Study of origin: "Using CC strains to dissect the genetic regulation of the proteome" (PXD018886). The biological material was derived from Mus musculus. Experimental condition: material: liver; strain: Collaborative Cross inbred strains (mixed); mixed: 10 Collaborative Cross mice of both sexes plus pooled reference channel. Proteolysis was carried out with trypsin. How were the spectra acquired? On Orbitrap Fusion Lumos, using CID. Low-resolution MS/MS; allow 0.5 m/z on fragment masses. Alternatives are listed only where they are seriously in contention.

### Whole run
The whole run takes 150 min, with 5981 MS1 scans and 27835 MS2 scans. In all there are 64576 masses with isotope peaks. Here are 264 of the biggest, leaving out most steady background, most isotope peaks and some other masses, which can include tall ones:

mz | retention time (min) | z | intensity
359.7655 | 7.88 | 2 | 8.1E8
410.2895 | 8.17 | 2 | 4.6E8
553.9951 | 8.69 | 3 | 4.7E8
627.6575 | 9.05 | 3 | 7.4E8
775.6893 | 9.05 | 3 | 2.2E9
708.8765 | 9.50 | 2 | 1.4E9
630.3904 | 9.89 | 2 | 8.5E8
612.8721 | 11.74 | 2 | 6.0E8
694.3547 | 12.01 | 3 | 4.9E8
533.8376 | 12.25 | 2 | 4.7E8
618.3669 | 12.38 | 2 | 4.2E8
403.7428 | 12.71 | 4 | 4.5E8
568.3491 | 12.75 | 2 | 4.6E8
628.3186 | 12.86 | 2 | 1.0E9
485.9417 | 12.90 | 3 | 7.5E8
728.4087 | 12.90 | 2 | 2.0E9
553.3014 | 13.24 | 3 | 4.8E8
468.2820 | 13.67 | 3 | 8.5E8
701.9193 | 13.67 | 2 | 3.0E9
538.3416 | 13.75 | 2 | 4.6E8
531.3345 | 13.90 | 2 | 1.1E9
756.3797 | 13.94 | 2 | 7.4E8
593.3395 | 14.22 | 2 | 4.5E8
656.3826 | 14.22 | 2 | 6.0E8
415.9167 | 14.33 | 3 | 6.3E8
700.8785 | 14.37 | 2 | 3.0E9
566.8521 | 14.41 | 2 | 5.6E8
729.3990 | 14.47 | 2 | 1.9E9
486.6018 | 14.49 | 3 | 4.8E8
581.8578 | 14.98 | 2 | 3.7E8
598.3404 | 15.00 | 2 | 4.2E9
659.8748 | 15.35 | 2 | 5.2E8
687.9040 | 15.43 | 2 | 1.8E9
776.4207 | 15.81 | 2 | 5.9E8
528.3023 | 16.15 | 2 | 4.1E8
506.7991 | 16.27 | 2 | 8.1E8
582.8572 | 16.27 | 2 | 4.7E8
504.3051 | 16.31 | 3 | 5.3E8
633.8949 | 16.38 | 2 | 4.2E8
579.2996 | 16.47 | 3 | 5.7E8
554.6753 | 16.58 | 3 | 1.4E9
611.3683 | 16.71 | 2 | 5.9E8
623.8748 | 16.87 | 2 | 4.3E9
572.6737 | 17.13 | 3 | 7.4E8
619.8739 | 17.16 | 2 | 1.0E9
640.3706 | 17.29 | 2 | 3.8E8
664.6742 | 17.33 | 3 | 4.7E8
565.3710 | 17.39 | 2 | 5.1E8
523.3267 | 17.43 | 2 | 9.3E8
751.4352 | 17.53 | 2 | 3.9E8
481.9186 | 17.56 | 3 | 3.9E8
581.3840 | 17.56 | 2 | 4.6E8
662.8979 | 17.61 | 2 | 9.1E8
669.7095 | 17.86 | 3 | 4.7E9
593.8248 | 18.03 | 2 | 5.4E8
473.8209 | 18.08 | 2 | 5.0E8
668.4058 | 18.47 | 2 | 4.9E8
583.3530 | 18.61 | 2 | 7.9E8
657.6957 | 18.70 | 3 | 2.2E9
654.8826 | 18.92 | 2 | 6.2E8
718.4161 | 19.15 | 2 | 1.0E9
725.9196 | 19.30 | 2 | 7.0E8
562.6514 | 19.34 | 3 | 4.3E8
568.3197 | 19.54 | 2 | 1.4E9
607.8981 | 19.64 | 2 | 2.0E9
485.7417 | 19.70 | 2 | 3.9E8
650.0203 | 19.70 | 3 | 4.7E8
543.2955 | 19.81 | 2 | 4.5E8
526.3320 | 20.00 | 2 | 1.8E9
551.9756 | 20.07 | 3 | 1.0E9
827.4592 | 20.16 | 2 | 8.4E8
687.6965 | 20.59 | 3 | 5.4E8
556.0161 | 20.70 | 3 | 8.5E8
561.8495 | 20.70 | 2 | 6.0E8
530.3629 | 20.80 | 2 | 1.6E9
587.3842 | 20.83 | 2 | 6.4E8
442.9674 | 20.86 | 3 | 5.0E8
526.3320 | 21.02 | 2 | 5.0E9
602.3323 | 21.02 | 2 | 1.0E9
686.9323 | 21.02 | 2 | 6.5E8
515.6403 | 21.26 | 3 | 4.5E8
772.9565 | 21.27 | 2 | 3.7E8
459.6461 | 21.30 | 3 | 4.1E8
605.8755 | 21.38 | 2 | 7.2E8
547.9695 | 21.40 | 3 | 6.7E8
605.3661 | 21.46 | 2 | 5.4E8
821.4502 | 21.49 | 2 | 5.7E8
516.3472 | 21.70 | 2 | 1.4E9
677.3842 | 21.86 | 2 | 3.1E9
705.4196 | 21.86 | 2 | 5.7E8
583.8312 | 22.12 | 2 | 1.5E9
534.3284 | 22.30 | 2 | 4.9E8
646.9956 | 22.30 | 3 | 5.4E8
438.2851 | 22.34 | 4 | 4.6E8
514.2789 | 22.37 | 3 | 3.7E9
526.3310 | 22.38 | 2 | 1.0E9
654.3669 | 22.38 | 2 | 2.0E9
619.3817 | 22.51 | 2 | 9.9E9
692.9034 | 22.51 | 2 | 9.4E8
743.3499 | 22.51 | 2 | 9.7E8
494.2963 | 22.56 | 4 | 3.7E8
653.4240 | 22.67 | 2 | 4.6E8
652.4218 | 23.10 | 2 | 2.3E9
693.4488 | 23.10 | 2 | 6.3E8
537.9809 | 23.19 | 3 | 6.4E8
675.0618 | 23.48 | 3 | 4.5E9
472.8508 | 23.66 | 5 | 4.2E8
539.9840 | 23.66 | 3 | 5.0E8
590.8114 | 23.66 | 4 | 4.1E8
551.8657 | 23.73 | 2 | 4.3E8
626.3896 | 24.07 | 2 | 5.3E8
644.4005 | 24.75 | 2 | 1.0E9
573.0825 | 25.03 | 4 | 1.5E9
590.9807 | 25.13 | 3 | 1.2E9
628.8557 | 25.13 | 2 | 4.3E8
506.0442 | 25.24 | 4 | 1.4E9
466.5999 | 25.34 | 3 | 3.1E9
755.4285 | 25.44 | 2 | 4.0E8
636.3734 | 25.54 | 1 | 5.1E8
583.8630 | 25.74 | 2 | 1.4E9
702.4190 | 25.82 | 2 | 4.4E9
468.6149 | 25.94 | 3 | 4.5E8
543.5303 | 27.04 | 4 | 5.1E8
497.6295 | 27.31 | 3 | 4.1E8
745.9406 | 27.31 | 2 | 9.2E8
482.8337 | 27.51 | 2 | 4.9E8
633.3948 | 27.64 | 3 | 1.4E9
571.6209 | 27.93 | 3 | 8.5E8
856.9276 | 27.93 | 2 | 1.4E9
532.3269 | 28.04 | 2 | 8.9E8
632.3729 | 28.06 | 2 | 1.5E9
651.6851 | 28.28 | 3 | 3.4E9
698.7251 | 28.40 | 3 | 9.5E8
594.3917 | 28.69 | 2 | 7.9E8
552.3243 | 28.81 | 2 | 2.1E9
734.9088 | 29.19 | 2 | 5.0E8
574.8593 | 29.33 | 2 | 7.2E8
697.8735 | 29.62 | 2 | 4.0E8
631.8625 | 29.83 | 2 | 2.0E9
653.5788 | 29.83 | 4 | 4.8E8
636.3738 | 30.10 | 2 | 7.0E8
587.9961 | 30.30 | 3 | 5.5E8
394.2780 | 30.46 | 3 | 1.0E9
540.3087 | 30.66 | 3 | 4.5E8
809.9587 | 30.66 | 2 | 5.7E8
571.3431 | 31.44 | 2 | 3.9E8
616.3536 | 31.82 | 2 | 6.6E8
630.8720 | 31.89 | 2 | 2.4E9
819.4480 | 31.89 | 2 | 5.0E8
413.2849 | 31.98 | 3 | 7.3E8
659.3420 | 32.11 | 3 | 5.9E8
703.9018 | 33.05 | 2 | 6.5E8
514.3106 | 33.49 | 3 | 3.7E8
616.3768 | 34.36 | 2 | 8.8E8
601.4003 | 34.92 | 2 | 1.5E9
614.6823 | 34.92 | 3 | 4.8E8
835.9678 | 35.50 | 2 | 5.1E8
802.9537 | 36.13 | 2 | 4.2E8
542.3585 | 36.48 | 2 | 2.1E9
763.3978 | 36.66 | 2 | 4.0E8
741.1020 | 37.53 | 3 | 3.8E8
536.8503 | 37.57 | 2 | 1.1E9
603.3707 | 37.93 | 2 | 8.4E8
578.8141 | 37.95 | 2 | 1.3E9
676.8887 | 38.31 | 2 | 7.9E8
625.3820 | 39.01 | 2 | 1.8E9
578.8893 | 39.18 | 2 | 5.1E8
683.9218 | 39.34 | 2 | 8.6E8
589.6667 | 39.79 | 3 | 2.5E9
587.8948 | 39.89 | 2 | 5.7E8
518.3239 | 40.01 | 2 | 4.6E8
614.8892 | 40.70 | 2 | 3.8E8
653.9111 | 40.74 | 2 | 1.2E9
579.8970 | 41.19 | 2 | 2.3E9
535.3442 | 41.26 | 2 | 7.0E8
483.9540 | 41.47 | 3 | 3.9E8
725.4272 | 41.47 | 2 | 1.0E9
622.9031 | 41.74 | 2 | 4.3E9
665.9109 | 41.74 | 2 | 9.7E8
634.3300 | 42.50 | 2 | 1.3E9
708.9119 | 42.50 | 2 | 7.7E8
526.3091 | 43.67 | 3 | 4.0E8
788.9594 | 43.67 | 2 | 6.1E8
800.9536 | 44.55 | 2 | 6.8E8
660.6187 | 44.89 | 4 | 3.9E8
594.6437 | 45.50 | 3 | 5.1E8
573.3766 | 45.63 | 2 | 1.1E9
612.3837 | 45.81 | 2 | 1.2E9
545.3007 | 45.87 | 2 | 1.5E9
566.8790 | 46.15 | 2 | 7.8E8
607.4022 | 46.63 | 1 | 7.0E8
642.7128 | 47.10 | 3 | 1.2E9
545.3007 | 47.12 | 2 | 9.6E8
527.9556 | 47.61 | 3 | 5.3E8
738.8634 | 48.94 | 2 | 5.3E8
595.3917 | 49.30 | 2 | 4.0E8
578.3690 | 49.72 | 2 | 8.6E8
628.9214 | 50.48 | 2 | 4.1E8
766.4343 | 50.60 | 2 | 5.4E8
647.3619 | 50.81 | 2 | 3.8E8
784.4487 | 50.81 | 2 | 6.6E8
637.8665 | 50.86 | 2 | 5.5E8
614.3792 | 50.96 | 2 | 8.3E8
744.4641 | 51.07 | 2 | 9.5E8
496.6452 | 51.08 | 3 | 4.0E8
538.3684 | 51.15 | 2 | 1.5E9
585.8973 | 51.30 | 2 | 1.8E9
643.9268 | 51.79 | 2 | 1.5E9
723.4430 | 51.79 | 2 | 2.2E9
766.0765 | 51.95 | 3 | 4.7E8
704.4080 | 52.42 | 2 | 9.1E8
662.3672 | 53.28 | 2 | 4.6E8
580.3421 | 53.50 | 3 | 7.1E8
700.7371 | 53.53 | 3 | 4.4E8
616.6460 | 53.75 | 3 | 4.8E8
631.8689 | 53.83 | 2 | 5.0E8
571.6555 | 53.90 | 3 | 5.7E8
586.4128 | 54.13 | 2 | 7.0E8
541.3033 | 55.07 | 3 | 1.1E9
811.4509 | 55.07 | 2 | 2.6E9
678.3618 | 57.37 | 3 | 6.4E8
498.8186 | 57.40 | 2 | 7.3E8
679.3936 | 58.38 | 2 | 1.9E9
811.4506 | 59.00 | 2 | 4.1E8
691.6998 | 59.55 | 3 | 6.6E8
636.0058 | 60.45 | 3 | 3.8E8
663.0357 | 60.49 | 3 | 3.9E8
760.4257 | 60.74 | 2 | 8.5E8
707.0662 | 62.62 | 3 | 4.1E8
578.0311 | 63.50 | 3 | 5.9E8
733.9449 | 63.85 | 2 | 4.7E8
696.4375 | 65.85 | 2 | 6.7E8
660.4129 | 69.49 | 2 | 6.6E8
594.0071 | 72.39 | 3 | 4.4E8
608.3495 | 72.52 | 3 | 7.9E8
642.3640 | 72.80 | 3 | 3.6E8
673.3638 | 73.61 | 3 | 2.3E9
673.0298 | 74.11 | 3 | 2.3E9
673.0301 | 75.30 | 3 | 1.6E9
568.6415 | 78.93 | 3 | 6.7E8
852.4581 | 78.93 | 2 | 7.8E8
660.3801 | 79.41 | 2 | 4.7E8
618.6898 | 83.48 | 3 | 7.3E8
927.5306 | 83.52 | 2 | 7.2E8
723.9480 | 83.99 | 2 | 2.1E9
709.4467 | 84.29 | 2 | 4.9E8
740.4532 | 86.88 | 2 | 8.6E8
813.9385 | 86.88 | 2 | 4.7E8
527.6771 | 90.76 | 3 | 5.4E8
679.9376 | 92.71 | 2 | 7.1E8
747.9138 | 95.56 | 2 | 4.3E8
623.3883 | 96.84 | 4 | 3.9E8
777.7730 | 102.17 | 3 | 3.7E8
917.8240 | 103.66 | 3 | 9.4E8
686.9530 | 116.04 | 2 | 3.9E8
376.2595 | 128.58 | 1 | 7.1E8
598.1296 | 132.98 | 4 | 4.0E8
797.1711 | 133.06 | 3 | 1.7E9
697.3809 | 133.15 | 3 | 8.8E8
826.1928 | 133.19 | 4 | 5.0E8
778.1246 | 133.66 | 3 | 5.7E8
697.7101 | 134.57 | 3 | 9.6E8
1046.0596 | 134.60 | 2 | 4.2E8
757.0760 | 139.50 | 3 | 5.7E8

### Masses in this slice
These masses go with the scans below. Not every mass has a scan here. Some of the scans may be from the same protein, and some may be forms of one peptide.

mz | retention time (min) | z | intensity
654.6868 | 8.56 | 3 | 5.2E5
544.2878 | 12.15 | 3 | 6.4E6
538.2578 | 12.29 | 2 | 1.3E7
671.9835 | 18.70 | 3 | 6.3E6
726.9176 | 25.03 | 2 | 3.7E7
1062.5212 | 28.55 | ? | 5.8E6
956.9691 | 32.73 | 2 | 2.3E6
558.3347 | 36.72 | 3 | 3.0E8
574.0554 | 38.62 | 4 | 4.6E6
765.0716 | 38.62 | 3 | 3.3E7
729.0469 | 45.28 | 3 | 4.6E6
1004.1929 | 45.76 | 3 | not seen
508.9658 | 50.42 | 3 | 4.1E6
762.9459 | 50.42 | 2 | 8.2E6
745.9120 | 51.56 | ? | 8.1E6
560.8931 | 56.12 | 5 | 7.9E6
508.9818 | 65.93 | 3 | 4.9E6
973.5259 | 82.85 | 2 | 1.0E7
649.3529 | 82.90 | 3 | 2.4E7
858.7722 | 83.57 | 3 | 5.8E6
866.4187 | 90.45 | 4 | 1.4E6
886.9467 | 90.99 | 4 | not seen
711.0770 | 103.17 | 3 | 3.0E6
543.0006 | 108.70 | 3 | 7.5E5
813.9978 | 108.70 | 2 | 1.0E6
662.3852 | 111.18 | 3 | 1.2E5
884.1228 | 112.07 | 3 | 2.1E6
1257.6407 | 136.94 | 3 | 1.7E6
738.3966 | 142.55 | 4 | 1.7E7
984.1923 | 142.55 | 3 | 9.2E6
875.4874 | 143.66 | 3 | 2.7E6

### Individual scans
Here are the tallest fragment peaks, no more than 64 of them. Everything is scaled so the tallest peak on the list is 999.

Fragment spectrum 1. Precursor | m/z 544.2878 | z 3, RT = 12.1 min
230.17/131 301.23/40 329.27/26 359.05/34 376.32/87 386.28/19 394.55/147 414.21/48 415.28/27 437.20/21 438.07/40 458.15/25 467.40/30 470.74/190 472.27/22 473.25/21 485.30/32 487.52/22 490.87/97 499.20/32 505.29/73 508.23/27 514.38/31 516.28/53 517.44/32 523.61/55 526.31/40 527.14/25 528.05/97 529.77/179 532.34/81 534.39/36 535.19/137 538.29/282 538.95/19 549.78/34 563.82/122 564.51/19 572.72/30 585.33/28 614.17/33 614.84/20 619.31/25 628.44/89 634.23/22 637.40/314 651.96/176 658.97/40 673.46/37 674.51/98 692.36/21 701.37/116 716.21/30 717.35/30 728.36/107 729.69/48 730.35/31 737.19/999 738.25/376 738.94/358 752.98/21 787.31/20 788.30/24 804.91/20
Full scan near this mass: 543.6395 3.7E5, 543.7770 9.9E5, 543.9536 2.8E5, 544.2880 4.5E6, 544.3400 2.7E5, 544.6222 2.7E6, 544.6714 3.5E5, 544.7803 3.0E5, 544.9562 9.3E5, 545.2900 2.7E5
Match: (tmt)-VGQAMASTEEK(tmt) and a sodium ion in place of a proton (+21.982 Da), position not fixed by the fragments, probability 90%
Protein: Dolichyl-diphosphooligosaccharide--protein glycosyltransferase subunit STT3A (Stt3a, P46978)
Peak annotations:
301.23	a1
329.27	b1
376.32	y1
386.28	b2
394.55	b6^2
505.29	y2
514.38	b3
538.29	p-H2O^3
563.82	b9^2
585.33	b4
628.44	b10^2
651.96	y10^2
787.31	b6

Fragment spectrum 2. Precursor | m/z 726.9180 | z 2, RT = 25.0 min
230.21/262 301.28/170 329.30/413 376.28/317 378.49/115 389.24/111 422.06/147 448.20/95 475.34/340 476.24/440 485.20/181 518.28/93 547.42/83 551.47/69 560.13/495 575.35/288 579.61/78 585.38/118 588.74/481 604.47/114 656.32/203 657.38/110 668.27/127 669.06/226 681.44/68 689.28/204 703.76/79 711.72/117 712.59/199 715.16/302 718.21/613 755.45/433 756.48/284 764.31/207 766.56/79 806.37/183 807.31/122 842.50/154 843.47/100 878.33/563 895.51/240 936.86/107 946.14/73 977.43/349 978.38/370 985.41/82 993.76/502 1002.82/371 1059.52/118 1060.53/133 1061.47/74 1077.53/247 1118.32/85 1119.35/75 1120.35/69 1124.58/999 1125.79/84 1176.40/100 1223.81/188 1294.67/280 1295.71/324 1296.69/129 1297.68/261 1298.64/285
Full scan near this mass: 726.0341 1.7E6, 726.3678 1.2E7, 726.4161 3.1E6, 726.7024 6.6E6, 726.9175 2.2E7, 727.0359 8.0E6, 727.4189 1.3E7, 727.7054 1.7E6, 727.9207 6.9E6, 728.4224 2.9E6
Match: (tmt)-VFVNC(cam)EVK(tmt), probability 99%
Protein: Hepatic triacylglycerol lipase (Lipc, P27656)
Peak annotations:
301.28	a1
329.30	b1
376.28	y1
448.20	a2
475.34	y2
476.24	b2
547.42	a3
575.35	b3
604.47	y3
689.28	b4
718.21	p-H2O^2
764.31	y4
878.33	y5
977.43	y6
978.38	b6
1059.52	b7-H2O
1060.53	b7-NH3
1061.47	b7-NH3 iso1
1077.53	b7
1124.58	y7

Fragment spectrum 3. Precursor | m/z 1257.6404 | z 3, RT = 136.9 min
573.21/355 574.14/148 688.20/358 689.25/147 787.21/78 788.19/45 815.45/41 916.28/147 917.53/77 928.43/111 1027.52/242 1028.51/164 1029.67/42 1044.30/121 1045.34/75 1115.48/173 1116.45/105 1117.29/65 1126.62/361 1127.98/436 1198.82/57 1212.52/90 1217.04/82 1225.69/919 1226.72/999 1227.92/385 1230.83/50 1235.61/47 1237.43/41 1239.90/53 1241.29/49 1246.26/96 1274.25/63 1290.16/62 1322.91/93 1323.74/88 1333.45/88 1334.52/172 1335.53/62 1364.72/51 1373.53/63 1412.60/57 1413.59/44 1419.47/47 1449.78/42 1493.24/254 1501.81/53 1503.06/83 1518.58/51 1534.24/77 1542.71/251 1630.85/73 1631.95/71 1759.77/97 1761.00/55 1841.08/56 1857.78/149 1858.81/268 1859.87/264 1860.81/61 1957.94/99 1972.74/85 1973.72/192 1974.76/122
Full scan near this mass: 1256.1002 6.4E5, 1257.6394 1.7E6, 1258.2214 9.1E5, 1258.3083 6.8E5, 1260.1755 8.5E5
Match: (tmt)-QETINLVVVPSNVDIATTEALSMAQEVDPEGDR via the M+1 peak, probability 85%
Protein: Interferon-induced GTP-binding protein Mx2 (Mx2, Q9WVP9) (or a close relative)
Peak annotations:
573.21	y5
574.14	y5 iso1
688.20	y6
689.25	y6 iso1
787.21	y7
788.19	y7 iso1
815.45	b5
916.28	y8
928.43	b6
1027.52	b7
1028.51	b7 iso1
1044.30	y9
1045.34	y9 iso1
1115.48	y10
1116.45	y10 iso1
1126.62	b8
1225.69	b9
1322.91	y25^2 or b10
1333.45	y12
1412.60	y27-H2O^2

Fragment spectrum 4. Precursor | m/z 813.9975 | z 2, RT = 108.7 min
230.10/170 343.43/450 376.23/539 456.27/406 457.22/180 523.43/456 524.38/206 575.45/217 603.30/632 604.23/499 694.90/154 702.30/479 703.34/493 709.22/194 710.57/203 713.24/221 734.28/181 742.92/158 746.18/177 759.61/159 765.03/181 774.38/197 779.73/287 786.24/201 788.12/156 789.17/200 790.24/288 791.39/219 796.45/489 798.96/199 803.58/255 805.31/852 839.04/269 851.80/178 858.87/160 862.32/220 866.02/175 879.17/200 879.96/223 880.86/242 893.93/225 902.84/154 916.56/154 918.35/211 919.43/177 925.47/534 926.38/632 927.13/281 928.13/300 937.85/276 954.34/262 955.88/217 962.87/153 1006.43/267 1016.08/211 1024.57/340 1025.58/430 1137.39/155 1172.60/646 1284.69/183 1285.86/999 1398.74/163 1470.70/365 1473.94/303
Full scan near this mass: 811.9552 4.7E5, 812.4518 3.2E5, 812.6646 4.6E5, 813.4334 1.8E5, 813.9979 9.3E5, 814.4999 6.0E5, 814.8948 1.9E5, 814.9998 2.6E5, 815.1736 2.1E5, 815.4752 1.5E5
Match: (tmt)-ILFVSESVFK(tmt), probability 99%
Protein: Basic helix-loop-helix ARNT-like protein 1 (Bmal1, Q9WTL8)
Peak annotations:
376.23	y1
456.27	b2
523.43	y2
524.38	y2 iso1
575.45	a3
603.30	b3
702.30	b4
805.31	p-H2O^2
925.47	y6
1024.57	y7
1284.69	y9

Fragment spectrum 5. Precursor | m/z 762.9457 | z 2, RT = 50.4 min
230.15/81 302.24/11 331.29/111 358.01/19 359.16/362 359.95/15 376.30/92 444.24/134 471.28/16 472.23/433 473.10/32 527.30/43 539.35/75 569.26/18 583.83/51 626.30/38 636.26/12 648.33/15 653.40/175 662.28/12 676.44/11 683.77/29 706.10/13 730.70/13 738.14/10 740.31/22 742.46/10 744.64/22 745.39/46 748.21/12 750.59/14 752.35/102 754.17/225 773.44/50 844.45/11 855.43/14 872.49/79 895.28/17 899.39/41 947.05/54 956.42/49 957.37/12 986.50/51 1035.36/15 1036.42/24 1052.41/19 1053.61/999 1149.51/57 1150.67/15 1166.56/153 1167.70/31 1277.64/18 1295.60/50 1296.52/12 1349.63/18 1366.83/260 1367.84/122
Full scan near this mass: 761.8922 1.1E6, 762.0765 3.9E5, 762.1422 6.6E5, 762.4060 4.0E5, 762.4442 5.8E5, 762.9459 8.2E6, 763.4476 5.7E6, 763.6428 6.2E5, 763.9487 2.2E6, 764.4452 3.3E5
Match: (tmt)-ELPGFVNYK(tmt), probability 99%
Protein: Interferon-induced GTP-binding protein Mx2 (Mx2, Q9WVP9)
Peak annotations:
331.29	a1
359.16	b1
376.30	y1
444.24	a2
472.23	b2
473.10	b2 iso1
527.30	y7^2
539.35	y2
583.83	y8^2
626.30	b4
653.40	y3
745.39	a5
752.35	y4
754.17	p-H2O^2
773.44	b5
872.49	b6
899.39	y5
956.42	y6
957.37	y6 iso1
986.50	b7
1036.42	y7-NH3
1053.61	y7
1166.56	y8
1167.70	y8 iso1

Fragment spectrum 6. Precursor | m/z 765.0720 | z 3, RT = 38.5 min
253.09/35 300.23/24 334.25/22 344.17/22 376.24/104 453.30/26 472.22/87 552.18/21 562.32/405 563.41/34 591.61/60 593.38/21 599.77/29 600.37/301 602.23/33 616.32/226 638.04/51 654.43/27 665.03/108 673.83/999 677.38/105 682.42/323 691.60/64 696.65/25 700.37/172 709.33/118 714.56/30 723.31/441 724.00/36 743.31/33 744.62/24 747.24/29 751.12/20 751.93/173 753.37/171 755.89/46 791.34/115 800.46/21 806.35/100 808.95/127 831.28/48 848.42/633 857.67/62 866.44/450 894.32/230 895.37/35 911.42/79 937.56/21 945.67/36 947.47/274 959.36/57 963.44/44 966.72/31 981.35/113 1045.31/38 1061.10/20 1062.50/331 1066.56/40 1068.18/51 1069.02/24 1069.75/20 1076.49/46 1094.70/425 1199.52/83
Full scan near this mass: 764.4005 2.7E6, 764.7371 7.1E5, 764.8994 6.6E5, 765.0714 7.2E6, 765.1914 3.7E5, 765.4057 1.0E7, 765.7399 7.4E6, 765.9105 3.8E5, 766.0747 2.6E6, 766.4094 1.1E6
Match: (tmt)-NQPLPDSIHDVGNDWK(tmt), probability 99%
Protein: Solute carrier family 22, member 30 (Slc22a30, Q96LX3)
Peak annotations:
344.17	b1
376.24	y1
472.22	b2
562.32	y2
563.41	y2 iso1
600.37	y8^2
616.32	b9^2
665.03	b10-H2O^2
673.83	b10^2
677.38	y3
682.42	b4
700.37	y10^2
723.31	b11^2
751.93	b12^2
791.34	y4
806.35	y12^2
808.95	b13^2
848.42	y5
866.44	b14^2
894.32	b6
895.37	b6 iso1
911.42	y14^2
947.47	y6
959.36	b15^2
963.44	b7-H2O
981.35	b7
1062.50	y7
1094.70	b8
1199.52	y8

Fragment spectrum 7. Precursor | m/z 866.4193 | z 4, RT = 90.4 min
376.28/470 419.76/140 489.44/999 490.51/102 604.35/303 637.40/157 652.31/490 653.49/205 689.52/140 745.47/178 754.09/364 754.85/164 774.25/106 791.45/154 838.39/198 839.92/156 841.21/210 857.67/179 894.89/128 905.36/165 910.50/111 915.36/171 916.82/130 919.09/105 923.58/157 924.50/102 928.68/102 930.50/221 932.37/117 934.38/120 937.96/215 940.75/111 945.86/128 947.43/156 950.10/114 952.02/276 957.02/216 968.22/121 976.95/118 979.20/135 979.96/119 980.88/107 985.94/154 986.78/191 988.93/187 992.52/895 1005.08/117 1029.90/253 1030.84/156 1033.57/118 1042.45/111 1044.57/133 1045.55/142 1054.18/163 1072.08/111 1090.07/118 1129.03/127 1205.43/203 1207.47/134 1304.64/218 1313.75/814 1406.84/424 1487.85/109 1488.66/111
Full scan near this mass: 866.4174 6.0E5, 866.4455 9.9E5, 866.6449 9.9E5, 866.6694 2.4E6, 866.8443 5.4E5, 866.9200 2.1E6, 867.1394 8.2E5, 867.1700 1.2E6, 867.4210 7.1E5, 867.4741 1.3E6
Match: C(cam)NLEIIDHIVGNQPDQEM(ox)QSASEWYLK(tmt), probability 90%
Protein: 4-hydroxyphenylpyruvate dioxygenase (Hpd, P49429)
Peak annotations:
376.28	y1
419.76	y4^2
489.44	y2
490.51	y2 iso1
604.35	b10^2
652.31	y3
653.49	y3 iso1
754.09	b13^2
838.39	y4
930.50	y13^2
979.20	y14^2
988.93	b17^2
1205.43	b21^2
1207.47	b10
1487.85	y10 or b25^2
1488.66	b13-H2O

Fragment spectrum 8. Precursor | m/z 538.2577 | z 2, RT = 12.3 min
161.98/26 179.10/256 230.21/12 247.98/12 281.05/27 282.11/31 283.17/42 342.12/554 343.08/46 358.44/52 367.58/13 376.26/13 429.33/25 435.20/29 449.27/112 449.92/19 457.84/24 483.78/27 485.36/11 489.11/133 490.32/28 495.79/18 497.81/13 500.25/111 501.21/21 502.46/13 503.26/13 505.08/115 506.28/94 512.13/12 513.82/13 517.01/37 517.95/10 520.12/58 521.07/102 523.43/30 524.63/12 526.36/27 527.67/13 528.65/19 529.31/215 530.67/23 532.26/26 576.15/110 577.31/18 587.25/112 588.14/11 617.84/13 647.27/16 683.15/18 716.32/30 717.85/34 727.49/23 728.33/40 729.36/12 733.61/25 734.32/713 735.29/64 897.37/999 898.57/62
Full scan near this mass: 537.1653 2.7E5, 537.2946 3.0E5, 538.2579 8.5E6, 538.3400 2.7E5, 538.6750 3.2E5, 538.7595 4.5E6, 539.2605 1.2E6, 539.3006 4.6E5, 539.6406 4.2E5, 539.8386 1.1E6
Match: (tmt)-QAASFYC(cam), probability 99%
Protein: 4-hydroxyphenylpyruvate dioxygenase (Hpd, P49429)
Peak annotations:
161.98	y1-NH3
179.10	y1
342.12	y2
429.33	b2
489.11	y3
500.25	b3
501.21	b3 iso1
529.31	p-H2O^2
576.15	y4
577.31	y4 iso1
587.25	b4
588.14	b4 iso1
716.32	b5-H2O
734.32	b5
735.29	b5 iso1
897.37	b6

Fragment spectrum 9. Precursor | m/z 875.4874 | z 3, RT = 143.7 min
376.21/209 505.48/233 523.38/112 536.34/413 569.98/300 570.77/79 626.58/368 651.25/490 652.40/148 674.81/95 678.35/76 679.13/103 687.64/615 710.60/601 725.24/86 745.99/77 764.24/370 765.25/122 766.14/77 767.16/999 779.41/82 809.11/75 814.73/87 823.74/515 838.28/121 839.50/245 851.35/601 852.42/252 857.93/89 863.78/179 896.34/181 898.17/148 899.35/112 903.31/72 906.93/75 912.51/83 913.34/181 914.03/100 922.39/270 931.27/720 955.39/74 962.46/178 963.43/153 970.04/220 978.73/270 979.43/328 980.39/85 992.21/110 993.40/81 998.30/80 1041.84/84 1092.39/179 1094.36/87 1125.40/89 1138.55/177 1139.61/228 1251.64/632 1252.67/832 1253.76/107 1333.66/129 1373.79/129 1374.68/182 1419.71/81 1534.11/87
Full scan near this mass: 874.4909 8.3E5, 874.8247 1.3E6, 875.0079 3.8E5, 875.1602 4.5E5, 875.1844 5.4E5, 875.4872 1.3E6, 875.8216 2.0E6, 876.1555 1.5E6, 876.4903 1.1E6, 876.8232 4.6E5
Match: (tmt)-YMVSSVLELPALLQSIDC(cam)K(tmt), probability 99%
Protein: N-acylneuraminate-9-phosphatase (Nanp, Q9CPT3)
Peak annotations:
376.21	y1
536.34	y2
569.98	b8^2
626.58	b9^2
651.25	y3
652.40	y3 iso1
674.81	b10^2
678.35	y10-H2O^2
687.64	y10^2
710.60	b11^2
764.24	y4
765.25	y4 iso1
767.16	b12^2
779.41	b5-H2O
823.74	b13^2
851.35	y5
852.42	y5 iso1
896.34	b6
931.27	b15^2
962.46	y6-NH3
978.73	b16-H2O^2
979.43	y6
980.39	y6 iso1
1092.39	y7
1125.40	b18^2
1138.55	b8
1251.64	b9
1373.79	y10
1419.71	b11

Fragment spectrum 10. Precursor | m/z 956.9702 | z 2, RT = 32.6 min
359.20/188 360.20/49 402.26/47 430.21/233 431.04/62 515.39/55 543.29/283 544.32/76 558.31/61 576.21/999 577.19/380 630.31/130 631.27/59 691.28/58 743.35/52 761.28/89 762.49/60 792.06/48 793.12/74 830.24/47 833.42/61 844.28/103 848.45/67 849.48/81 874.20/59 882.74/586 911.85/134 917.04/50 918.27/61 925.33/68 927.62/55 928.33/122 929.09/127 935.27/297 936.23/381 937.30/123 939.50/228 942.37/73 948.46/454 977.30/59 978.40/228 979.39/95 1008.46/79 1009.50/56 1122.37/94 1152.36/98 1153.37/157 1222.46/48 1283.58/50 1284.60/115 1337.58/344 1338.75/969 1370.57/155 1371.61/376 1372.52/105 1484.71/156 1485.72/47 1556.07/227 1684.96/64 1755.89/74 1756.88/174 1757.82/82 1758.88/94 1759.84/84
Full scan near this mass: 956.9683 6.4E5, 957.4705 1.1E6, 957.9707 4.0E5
Match: (tmt)-EAISMSC(cam)ITN(deam)GSGISR, probability 99%
Protein: Echinoderm microtubule-associated protein-like 4 (Eml4, Q3UMY5)
Peak annotations:
359.20	b1
360.20	b1 iso1
402.26	a2
430.21	b2
431.04	b2 iso1
515.39	a3
543.29	b3
544.32	b3 iso1
558.31	y6-H2O
576.21	y6
577.19	y6 iso1
630.31	b4
631.27	b4 iso1
691.28	y7
743.35	b5-H2O
761.28	b5
830.24	b6-H2O
848.45	b6
1008.46	b7
1009.50	b7 iso1
1152.36	y11
1222.46	b9
1283.58	y12
1337.58	b10
1370.57	y13

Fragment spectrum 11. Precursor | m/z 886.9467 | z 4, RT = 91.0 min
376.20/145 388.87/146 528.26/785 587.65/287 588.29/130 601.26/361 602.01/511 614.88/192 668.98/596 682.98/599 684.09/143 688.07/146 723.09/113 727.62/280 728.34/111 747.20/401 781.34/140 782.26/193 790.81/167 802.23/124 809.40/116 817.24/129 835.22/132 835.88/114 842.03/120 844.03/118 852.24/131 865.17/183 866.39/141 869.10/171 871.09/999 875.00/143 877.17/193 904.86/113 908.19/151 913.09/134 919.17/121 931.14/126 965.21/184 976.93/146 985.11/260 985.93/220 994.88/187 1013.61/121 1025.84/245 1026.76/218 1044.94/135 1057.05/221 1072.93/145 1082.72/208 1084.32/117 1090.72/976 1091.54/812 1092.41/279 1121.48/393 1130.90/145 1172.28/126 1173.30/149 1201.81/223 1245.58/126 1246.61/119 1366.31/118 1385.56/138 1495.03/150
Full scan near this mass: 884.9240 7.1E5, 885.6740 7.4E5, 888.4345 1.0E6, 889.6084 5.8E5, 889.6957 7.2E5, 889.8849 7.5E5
Match: (tmt)-QPIAHYDFYPNGGSFQPGC(cam)HFLELYK(tmt) via the M+1 peak, probability 85%
Protein: Hepatic triacylglycerol lipase (Lipc, P27656)
Peak annotations:
376.20	y1
388.87	b5^2
528.26	b7^2
601.26	b8^2
682.98	b9^2
727.62	y17^3
747.20	y10^2
781.34	y4
817.24	b12^2
835.22	b20^3
985.11	y15^2
1057.05	b25^3 or y25-H2O^3
1090.72	y17^2
1172.28	y18^2
1201.81	b8
1245.58	y19^2

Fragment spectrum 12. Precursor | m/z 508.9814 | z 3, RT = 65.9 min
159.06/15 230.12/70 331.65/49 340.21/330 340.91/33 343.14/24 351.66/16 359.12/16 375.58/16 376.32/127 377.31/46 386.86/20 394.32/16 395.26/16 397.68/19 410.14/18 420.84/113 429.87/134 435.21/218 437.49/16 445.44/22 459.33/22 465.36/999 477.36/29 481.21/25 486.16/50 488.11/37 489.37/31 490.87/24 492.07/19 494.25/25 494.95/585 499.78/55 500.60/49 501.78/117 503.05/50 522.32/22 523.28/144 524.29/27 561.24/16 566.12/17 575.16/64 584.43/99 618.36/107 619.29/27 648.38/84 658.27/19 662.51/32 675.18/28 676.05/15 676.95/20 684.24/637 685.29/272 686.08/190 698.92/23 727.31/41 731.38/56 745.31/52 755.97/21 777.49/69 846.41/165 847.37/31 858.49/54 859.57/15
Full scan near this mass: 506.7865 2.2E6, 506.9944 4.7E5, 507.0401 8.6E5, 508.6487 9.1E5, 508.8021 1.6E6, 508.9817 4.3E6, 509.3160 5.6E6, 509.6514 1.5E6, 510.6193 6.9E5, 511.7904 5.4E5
Match: (tmt)-FQLLDRFK(tmt), probability 99%
Protein: Signal recognition particle receptor subunit beta (Srprb, P47758)
Peak annotations:
340.21	y3^2
376.32	y1
501.78	b6^2 or y6-H2O^2
523.28	y2
524.29	y2 iso1
618.36	b3
619.29	b3 iso1
731.38	b4
846.41	b5
847.37	b5 iso1

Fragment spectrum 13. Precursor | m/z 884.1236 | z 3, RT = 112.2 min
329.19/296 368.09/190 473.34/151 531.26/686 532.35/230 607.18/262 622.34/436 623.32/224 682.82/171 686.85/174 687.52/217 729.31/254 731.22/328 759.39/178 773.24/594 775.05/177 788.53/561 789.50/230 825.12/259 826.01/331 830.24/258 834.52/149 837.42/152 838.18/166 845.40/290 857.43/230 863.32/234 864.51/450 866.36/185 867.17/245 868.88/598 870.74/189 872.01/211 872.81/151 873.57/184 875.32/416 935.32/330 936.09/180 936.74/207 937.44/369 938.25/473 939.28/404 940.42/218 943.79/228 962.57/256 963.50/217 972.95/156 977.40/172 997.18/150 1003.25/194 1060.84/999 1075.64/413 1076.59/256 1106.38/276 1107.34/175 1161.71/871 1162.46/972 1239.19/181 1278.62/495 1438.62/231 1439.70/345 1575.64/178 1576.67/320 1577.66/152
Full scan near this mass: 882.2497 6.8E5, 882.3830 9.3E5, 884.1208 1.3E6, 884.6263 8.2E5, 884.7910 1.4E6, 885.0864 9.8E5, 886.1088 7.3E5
Match: (tmt)-VPPVLQVLHC(cam)GDESMLDIGGER, probability 99%
Protein: Probable ATP-dependent RNA helicase DDX41 (Ddx41, Q91VN6)
Peak annotations:
329.19	b1
531.26	y5
532.35	y5 iso1
607.18	b9^2
622.34	b4
623.32	b4 iso1
686.85	b10^2
759.39	y7
773.24	b12^2
775.05	y21^3
788.53	y14^2
837.42	b13^2
872.01	b14-H2O^2
937.44	b15-H2O^2
962.57	b7
977.40	y9
1003.25	b16^2
1060.84	b17^2
1075.64	b8
1076.59	b8 iso1
1106.38	y10
1107.34	y10 iso1
1161.71	y21^2
1278.62	y12
1438.62	y13
1575.64	y14

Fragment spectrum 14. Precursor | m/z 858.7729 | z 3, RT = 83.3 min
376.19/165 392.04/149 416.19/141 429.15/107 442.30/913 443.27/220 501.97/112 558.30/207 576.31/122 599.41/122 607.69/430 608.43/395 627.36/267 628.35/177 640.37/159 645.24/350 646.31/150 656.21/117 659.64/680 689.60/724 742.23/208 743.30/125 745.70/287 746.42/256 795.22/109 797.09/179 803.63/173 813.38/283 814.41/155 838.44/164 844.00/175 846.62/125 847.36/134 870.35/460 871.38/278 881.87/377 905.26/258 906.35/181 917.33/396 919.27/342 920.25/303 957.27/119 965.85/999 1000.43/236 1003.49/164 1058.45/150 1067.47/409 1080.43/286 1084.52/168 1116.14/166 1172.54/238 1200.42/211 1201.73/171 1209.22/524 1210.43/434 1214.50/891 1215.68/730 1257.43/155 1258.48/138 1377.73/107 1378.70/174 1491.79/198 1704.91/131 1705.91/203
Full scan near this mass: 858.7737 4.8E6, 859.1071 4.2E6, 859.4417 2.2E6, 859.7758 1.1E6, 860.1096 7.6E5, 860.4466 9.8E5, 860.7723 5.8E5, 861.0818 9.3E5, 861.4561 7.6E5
Match: (tmt)-GANSSSGN(deam)PLVYLDVGADGQPLGR, probability 80%
Protein: Peptidyl-prolyl cis-trans isomerase F, mitochondrial (Ppif, Q99KR7), if the peptide is right
Peak annotations:
442.30	y4
443.27	y4 iso1
599.41	y12^2
627.36	y6
689.60	b12^2
742.23	y7
743.30	y7 iso1
745.70	b13^2
803.63	b14^2
813.38	y8
814.41	y8 iso1
844.00	b15-H2O^2
870.35	y9
871.38	y9 iso1
881.87	b16^2
905.26	b8
906.35	b8 iso1
917.33	b17^2
1067.47	b20^2 or y11-NH3
1084.52	y11
1172.54	b22^2
1200.42	b23^2
1214.50	b11
1215.68	b11 iso1
1377.73	b12
1704.91	b15

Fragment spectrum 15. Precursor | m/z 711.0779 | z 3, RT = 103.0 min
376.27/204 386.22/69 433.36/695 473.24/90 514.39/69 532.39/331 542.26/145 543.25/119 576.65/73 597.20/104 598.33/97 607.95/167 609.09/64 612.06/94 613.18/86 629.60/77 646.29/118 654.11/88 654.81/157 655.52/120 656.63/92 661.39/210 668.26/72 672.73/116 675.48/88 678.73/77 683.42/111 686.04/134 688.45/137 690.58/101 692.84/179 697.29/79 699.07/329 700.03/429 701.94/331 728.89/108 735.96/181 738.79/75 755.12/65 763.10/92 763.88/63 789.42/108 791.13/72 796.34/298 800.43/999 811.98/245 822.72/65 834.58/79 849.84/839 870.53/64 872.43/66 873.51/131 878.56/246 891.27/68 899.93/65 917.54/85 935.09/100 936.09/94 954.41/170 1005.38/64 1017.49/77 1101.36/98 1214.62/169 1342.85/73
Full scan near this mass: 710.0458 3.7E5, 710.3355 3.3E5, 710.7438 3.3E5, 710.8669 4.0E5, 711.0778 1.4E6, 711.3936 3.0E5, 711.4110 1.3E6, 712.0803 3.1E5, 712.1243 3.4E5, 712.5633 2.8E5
Match: (tmt)-PQELVGTFIQQEVGK(tmt), probability 99%
Protein: Protein transport protein Sec16A (Sec16a, E9QAT4)
Peak annotations:
376.27	y1
433.36	y2
514.39	y3-H2O
532.39	y3
542.26	b8-H2O^2
607.95	b9^2
661.39	y4
668.26	y10^2
697.29	b4
735.96	b11^2
789.42	y5
796.34	b5
800.43	b12^2
849.84	b13^2
878.56	b14^2
917.54	y6
954.41	b7
1214.62	b9
1342.85	b10

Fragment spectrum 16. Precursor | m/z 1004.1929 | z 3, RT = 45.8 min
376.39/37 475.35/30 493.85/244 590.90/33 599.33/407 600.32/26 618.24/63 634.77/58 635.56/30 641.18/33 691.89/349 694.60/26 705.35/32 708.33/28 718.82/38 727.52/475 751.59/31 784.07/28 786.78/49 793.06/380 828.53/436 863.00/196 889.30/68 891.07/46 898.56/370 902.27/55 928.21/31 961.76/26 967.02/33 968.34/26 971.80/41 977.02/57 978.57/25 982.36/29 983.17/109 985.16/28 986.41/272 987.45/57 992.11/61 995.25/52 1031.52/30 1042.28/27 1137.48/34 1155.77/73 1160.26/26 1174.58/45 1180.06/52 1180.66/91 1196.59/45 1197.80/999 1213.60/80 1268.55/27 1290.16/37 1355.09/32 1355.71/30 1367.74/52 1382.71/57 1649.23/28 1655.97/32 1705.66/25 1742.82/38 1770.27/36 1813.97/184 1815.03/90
Match: (tmt)-QEIQEGQINIAMASAPNPPSSGAGGK(tmt), probability 90%
Protein: BRCA1-associated protein (Brap, Q99MP8)
Peak annotations:
376.39	y1
493.85	y9^2
599.33	y11^2
618.24	y5
634.77	y12^2
691.89	b10^2
705.35	y6
727.52	b11^2
793.06	b12^2
828.53	b13^2
863.00	b14-H2O^2 or y17-NH3^2
889.30	y8
898.56	b15-H2O^2
985.16	y19^2
986.41	y9
987.45	y9 iso1
1137.48	b8-H2O
1155.77	b8
1180.66	y11-NH3
1197.80	y11
1268.55	y12
1355.71	y13
1382.71	b10
1655.97	b13
1742.82	b14
1813.97	b15
1815.03	b15 iso1

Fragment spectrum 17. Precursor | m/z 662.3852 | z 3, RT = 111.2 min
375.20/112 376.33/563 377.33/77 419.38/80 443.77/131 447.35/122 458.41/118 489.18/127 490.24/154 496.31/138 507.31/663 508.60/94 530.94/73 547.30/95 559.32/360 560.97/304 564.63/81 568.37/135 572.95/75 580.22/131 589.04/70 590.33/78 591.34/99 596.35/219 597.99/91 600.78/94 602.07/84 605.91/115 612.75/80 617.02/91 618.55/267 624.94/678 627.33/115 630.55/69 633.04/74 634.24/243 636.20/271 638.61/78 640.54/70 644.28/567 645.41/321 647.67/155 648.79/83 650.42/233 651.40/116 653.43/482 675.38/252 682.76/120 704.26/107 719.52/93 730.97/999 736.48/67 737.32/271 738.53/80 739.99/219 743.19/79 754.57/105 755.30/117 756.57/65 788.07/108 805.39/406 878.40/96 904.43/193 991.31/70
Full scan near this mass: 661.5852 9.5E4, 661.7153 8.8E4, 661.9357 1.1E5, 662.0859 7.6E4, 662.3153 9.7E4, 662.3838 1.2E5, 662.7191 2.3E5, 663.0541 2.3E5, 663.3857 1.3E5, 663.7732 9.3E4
Match: (tmt)-FTLLTVSSGITEMK(tmt), probability 99%
Protein: Brefeldin A-inhibited guanine nucleotide-exchange protein 1 (Arfgef1, G3X9K3)
Peak annotations:
376.33	y1
490.24	y2-NH3
496.31	b7^2
507.31	y2
530.94	b8-H2O^2
559.32	b9-H2O^2
568.37	b9^2
591.34	b3
624.94	b10^2
636.20	y3
675.38	b11^2
704.26	b4
730.97	b12-H2O^2
737.32	y4
739.99	b12^2
754.57	y12^2
805.39	b5 or b13^2
904.43	b6

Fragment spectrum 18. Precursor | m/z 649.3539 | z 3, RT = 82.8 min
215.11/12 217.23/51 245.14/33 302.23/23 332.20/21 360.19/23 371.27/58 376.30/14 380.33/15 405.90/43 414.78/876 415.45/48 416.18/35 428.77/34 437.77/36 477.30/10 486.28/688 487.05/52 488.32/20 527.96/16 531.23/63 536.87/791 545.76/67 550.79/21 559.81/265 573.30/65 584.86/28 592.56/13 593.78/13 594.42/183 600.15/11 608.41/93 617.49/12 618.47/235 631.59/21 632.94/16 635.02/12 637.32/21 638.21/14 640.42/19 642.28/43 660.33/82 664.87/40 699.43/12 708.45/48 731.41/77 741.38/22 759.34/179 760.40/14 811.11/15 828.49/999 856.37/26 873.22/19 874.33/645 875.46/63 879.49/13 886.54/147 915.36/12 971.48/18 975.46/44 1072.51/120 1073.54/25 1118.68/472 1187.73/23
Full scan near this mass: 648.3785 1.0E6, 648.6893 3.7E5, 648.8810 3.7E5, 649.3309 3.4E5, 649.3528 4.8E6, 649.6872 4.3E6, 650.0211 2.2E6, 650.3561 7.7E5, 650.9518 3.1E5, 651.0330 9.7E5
Match: (tmt)-ETLSVDPFPLSDQIR, probability 99%
Protein: Protein transport protein Sec16A (Sec16a, E9QAT4)
Peak annotations:
414.78	y7^2
416.18	y3
486.28	b7^2
531.23	y4
536.87	y9^2
550.79	b8-H2O^2
559.81	b8^2
573.30	b3
594.42	y10^2
608.41	b9^2
618.47	y5
642.28	b4-H2O
660.33	b4
664.87	b10^2
708.45	b11^2
741.38	b5-H2O
759.34	b5
760.40	b5 iso1
828.49	y7
856.37	b6-H2O
874.33	b6
875.46	b6 iso1
886.54	b14^2
971.48	b7
975.46	y8
1072.51	y9
1073.54	y9 iso1
1118.68	b8
1187.73	y10

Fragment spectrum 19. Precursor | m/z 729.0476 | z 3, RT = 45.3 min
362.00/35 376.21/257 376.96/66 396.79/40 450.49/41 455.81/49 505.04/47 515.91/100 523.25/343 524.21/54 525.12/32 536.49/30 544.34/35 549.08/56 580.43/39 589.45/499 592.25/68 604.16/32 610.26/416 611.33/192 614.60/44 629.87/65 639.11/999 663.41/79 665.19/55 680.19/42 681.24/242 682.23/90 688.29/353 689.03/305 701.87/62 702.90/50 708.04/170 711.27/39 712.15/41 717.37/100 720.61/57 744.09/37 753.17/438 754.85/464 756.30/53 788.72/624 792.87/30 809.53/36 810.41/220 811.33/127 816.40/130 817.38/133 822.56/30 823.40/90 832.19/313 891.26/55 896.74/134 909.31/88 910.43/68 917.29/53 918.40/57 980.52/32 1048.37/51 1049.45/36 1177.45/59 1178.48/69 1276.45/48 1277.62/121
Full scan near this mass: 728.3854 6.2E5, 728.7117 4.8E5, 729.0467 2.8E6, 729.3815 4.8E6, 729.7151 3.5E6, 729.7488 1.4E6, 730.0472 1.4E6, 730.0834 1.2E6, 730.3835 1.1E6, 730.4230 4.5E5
Match: (tmt)-NSGNTLTMEVVEASM(ox)K(tmt), probability 99%
Protein: Solute carrier family 22, member 30 (Slc22a30, Q96LX3)
Peak annotations:
376.21	y1
515.91	b8-H2O^2
523.25	y2
524.21	y2 iso1
589.45	b9^2
592.25	y3-H2O
610.26	y3
611.33	y3 iso1
639.11	b10^2
663.41	y4-H2O
681.24	y4
682.23	y4 iso1
688.29	b11^2
753.17	b12^2
788.72	b13^2
810.41	y5
811.33	y5 iso1
816.40	b6
823.40	b14-H2O^2 or b14-NH3^2
832.19	b14^2
909.31	y6
1177.45	b9

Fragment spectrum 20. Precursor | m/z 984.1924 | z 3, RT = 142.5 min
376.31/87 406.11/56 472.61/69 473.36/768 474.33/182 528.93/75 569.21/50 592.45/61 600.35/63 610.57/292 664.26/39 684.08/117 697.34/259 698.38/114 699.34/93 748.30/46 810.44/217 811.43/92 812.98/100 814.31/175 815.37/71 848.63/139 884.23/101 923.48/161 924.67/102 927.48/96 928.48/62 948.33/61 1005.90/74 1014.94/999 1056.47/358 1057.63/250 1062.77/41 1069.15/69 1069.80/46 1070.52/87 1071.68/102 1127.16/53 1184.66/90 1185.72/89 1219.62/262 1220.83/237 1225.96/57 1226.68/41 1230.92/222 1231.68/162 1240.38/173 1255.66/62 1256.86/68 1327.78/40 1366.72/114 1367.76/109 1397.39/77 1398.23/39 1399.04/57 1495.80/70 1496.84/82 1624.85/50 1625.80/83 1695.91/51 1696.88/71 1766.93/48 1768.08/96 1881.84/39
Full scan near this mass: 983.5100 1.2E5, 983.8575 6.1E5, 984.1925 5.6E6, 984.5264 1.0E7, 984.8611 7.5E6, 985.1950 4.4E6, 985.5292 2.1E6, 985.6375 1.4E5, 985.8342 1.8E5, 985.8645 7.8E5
Match: (tmt)-LQEVDLEYFEEAANFLLSHPK(tmt), probability 99%
Protein: Acyl-coenzyme A amino acid N-acyltransferase 1 (Acnat1, A2AKK5)
Peak annotations:
376.31	y1
473.36	y2
474.33	y2 iso1
600.35	b3
684.08	b9^2
697.34	y4
698.38	y4 iso1
748.30	b10^2
810.44	y5
811.43	y5 iso1
812.98	b11^2
814.31	b5
815.37	b5 iso1
848.63	b12^2
884.23	b13^2
923.48	y6
924.67	y6 iso1
927.48	b6
928.48	b6 iso1
1014.94	b15^2
1056.47	b7
1057.63	b7 iso1
1069.15	y16^2
1070.52	y7
1184.66	y8
1219.62	b8
1240.38	y19^2
1255.66	y9
1366.72	b9
1367.76	b9 iso1
1495.80	b10
1624.85	b11
1695.91	b12
1766.93	b13

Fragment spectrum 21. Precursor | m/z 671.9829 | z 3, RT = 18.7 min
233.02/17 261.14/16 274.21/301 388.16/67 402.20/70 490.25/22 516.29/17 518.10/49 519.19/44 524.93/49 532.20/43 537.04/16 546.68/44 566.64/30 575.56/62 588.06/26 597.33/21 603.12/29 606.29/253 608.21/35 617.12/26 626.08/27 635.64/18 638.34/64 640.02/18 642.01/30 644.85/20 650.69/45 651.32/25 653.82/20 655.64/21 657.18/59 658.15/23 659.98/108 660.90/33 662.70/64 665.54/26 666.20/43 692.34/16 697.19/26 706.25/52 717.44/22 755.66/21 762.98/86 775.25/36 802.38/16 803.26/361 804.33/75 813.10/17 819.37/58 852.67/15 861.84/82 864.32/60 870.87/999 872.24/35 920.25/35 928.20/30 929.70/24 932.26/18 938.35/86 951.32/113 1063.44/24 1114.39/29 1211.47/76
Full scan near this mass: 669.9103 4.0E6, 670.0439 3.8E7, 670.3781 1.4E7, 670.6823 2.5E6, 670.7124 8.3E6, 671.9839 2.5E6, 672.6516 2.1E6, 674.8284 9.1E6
Match: (tmt)-EC(cam)FHPYSTC(cam)ITDVR, probability 99%
Protein: N-acylneuraminate-9-phosphatase (Nanp, Q9CPT3)
Peak annotations:
274.21	y2
402.20	b4^2
490.25	y4
532.20	b6^2
606.29	y10^2
706.25	b9^2
762.98	b10^2
775.25	a4
803.26	b4
861.84	b12-H2O^2
864.32	y7
870.87	b12^2
920.25	b13^2
951.32	y8
1063.44	b6
1114.39	y9
1211.47	y10

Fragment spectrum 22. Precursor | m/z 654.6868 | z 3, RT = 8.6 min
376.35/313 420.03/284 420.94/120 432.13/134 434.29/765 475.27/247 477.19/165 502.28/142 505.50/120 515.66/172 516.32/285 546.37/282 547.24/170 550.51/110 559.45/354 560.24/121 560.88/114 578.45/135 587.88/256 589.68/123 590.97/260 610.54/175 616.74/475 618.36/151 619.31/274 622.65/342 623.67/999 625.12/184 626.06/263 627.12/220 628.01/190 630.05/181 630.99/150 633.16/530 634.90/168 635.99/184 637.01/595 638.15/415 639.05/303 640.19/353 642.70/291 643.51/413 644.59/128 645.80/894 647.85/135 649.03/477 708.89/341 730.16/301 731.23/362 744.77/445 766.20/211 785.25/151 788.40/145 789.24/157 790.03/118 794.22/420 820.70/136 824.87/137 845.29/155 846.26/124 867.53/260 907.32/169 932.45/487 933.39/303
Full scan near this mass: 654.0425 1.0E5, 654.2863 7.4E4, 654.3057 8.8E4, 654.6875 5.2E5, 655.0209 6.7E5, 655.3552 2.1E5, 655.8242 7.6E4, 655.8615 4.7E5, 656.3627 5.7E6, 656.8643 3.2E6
Match: (tmt)-SDGAIGHYSGGGQAVK(tmt), probability 99%
Protein: Methylated-DNA--protein-cysteine methyltransferase (Mgmt, P26187)
Peak annotations:
376.35	y1
432.13	b2
434.29	b7^2
475.27	y2
515.66	b8^2
546.37	y3
559.45	b9^2
587.88	b10^2
616.74	y10^2 or b11^2
645.80	y11^2
708.89	b13^2
730.16	b6
731.23	y5
744.77	b14^2
788.40	y6
794.22	b15^2
845.29	y7
932.45	y8
933.39	y8 iso1

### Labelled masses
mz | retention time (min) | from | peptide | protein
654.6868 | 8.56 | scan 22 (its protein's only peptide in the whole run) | (tmt)-SDGAIGHYSGGGQAVK(tmt) | Mgmt (rests on one peptide)
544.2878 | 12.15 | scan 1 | (tmt)-VGQAMASTEEK(tmt) and a sodium ion in place of a proton (+21.982 Da), position not fixed by the fragments | Stt3a
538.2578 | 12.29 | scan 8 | (tmt)-QAASFYC(cam) | Hpd
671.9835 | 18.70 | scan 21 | (tmt)-EC(cam)FHPYSTC(cam)ITDVR | Nanp
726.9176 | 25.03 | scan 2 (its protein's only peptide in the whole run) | (tmt)-VFVNC(cam)EVK(tmt) | Lipc (rests on one peptide)
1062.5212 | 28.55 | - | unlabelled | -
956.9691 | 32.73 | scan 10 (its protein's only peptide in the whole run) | (tmt)-EAISMSC(cam)ITN(deam)GSGISR | Eml4 (rests on one peptide)
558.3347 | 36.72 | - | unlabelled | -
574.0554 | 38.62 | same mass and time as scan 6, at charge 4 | (tmt)-NQPLPDSIHDVGNDWK(tmt) | Slc22a30
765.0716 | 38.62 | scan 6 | (tmt)-NQPLPDSIHDVGNDWK(tmt) | Slc22a30
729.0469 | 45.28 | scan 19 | (tmt)-NSGNTLTMEVVEASM(ox)K(tmt) | Slc22a30
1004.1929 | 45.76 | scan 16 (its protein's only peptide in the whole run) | (tmt)-QEIQEGQINIAMASAPNPPSSGAGGK(tmt) | Brap (rests on one peptide)
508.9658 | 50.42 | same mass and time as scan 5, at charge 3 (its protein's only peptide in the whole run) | (tmt)-ELPGFVNYK(tmt) | Mx2 (rests on one peptide)
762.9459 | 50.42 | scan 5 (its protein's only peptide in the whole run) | (tmt)-ELPGFVNYK(tmt) | Mx2 (rests on one peptide)
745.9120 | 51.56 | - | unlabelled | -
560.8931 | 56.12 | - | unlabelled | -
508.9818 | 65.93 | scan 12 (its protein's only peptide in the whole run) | (tmt)-FQLLDRFK(tmt) | Srprb (rests on one peptide)
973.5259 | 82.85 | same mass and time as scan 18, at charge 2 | (tmt)-ETLSVDPFPLSDQIR | Sec16a
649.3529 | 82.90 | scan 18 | (tmt)-ETLSVDPFPLSDQIR | Sec16a
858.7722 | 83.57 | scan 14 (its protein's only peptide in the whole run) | (tmt)-GANSSSGN(deam)PLVYLDVGADGQPLGR (uncertain) | Ppif, if the peptide is right (rests on one peptide)
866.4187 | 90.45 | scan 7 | C(cam)NLEIIDHIVGNQPDQEM(ox)QSASEWYLK(tmt) | Hpd
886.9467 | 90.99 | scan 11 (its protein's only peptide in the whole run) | (tmt)-QPIAHYDFYPNGGSFQPGC(cam)HFLELYK(tmt) via the M+1 peak | Lipc (rests on one peptide)
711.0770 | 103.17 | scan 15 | (tmt)-PQELVGTFIQQEVGK(tmt) | Sec16a
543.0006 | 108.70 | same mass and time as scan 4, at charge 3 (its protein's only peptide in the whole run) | (tmt)-ILFVSESVFK(tmt) | Bmal1 (rests on one peptide)
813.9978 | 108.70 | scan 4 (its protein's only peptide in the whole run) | (tmt)-ILFVSESVFK(tmt) | Bmal1 (rests on one peptide)
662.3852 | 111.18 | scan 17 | (tmt)-FTLLTVSSGITEMK(tmt) | Arfgef1
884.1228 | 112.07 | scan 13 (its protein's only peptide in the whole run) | (tmt)-VPPVLQVLHC(cam)GDESMLDIGGER | Ddx41 (rests on one peptide)
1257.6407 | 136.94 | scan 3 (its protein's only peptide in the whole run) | (tmt)-QETINLVVVPSNVDIATTEALSMAQEVDPEGDR via the M+1 peak | Mx2 (or a close relative) (rests on one peptide)
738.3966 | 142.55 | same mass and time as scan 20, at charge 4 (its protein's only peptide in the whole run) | (tmt)-LQEVDLEYFEEAANFLLSHPK(tmt) | Acnat1 (rests on one peptide)
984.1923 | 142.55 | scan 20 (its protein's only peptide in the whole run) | (tmt)-LQEVDLEYFEEAANFLLSHPK(tmt) | Acnat1 (rests on one peptide)
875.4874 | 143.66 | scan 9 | (tmt)-YMVSSVLELPALLQSIDC(cam)K(tmt) | Nanp

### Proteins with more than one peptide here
- Scans 2 and 11: 2 peptides of Hepatic triacylglycerol lipase (Lipc, P27656). These scans cover residues 237-262 and 484-491 of its 510 residues.
- Scans 3 and 5: 2 peptides of Interferon-induced GTP-binding protein Mx2 (Mx2, Q9WVP9). These scans cover residues 202-234 and 437-445 of its 655 residues. 1 of the peptides could also come from a close relative.
- Scans 6 and 19: 2 peptides of Solute carrier family 22, member 30 (Slc22a30, Q96LX3). These scans cover residues 310-325 and 520-535 of its 552 residues.
- Scans 7 and 8: 2 peptides of 4-hydroxyphenylpyruvate dioxygenase (Hpd, P49429). These scans cover residues 31-37 and 176-202 of its 393 residues.
- Scans 9 and 21: 2 peptides of N-acylneuraminate-9-phosphatase (Nanp, Q9CPT3). These scans cover residues 59-72 and 225-243 of its 248 residues.
- Scans 15 and 18: 2 peptides of Protein transport protein Sec16A (Sec16a, E9QAT4). These scans cover residues 489-503 and 561-575 of its 2357 residues.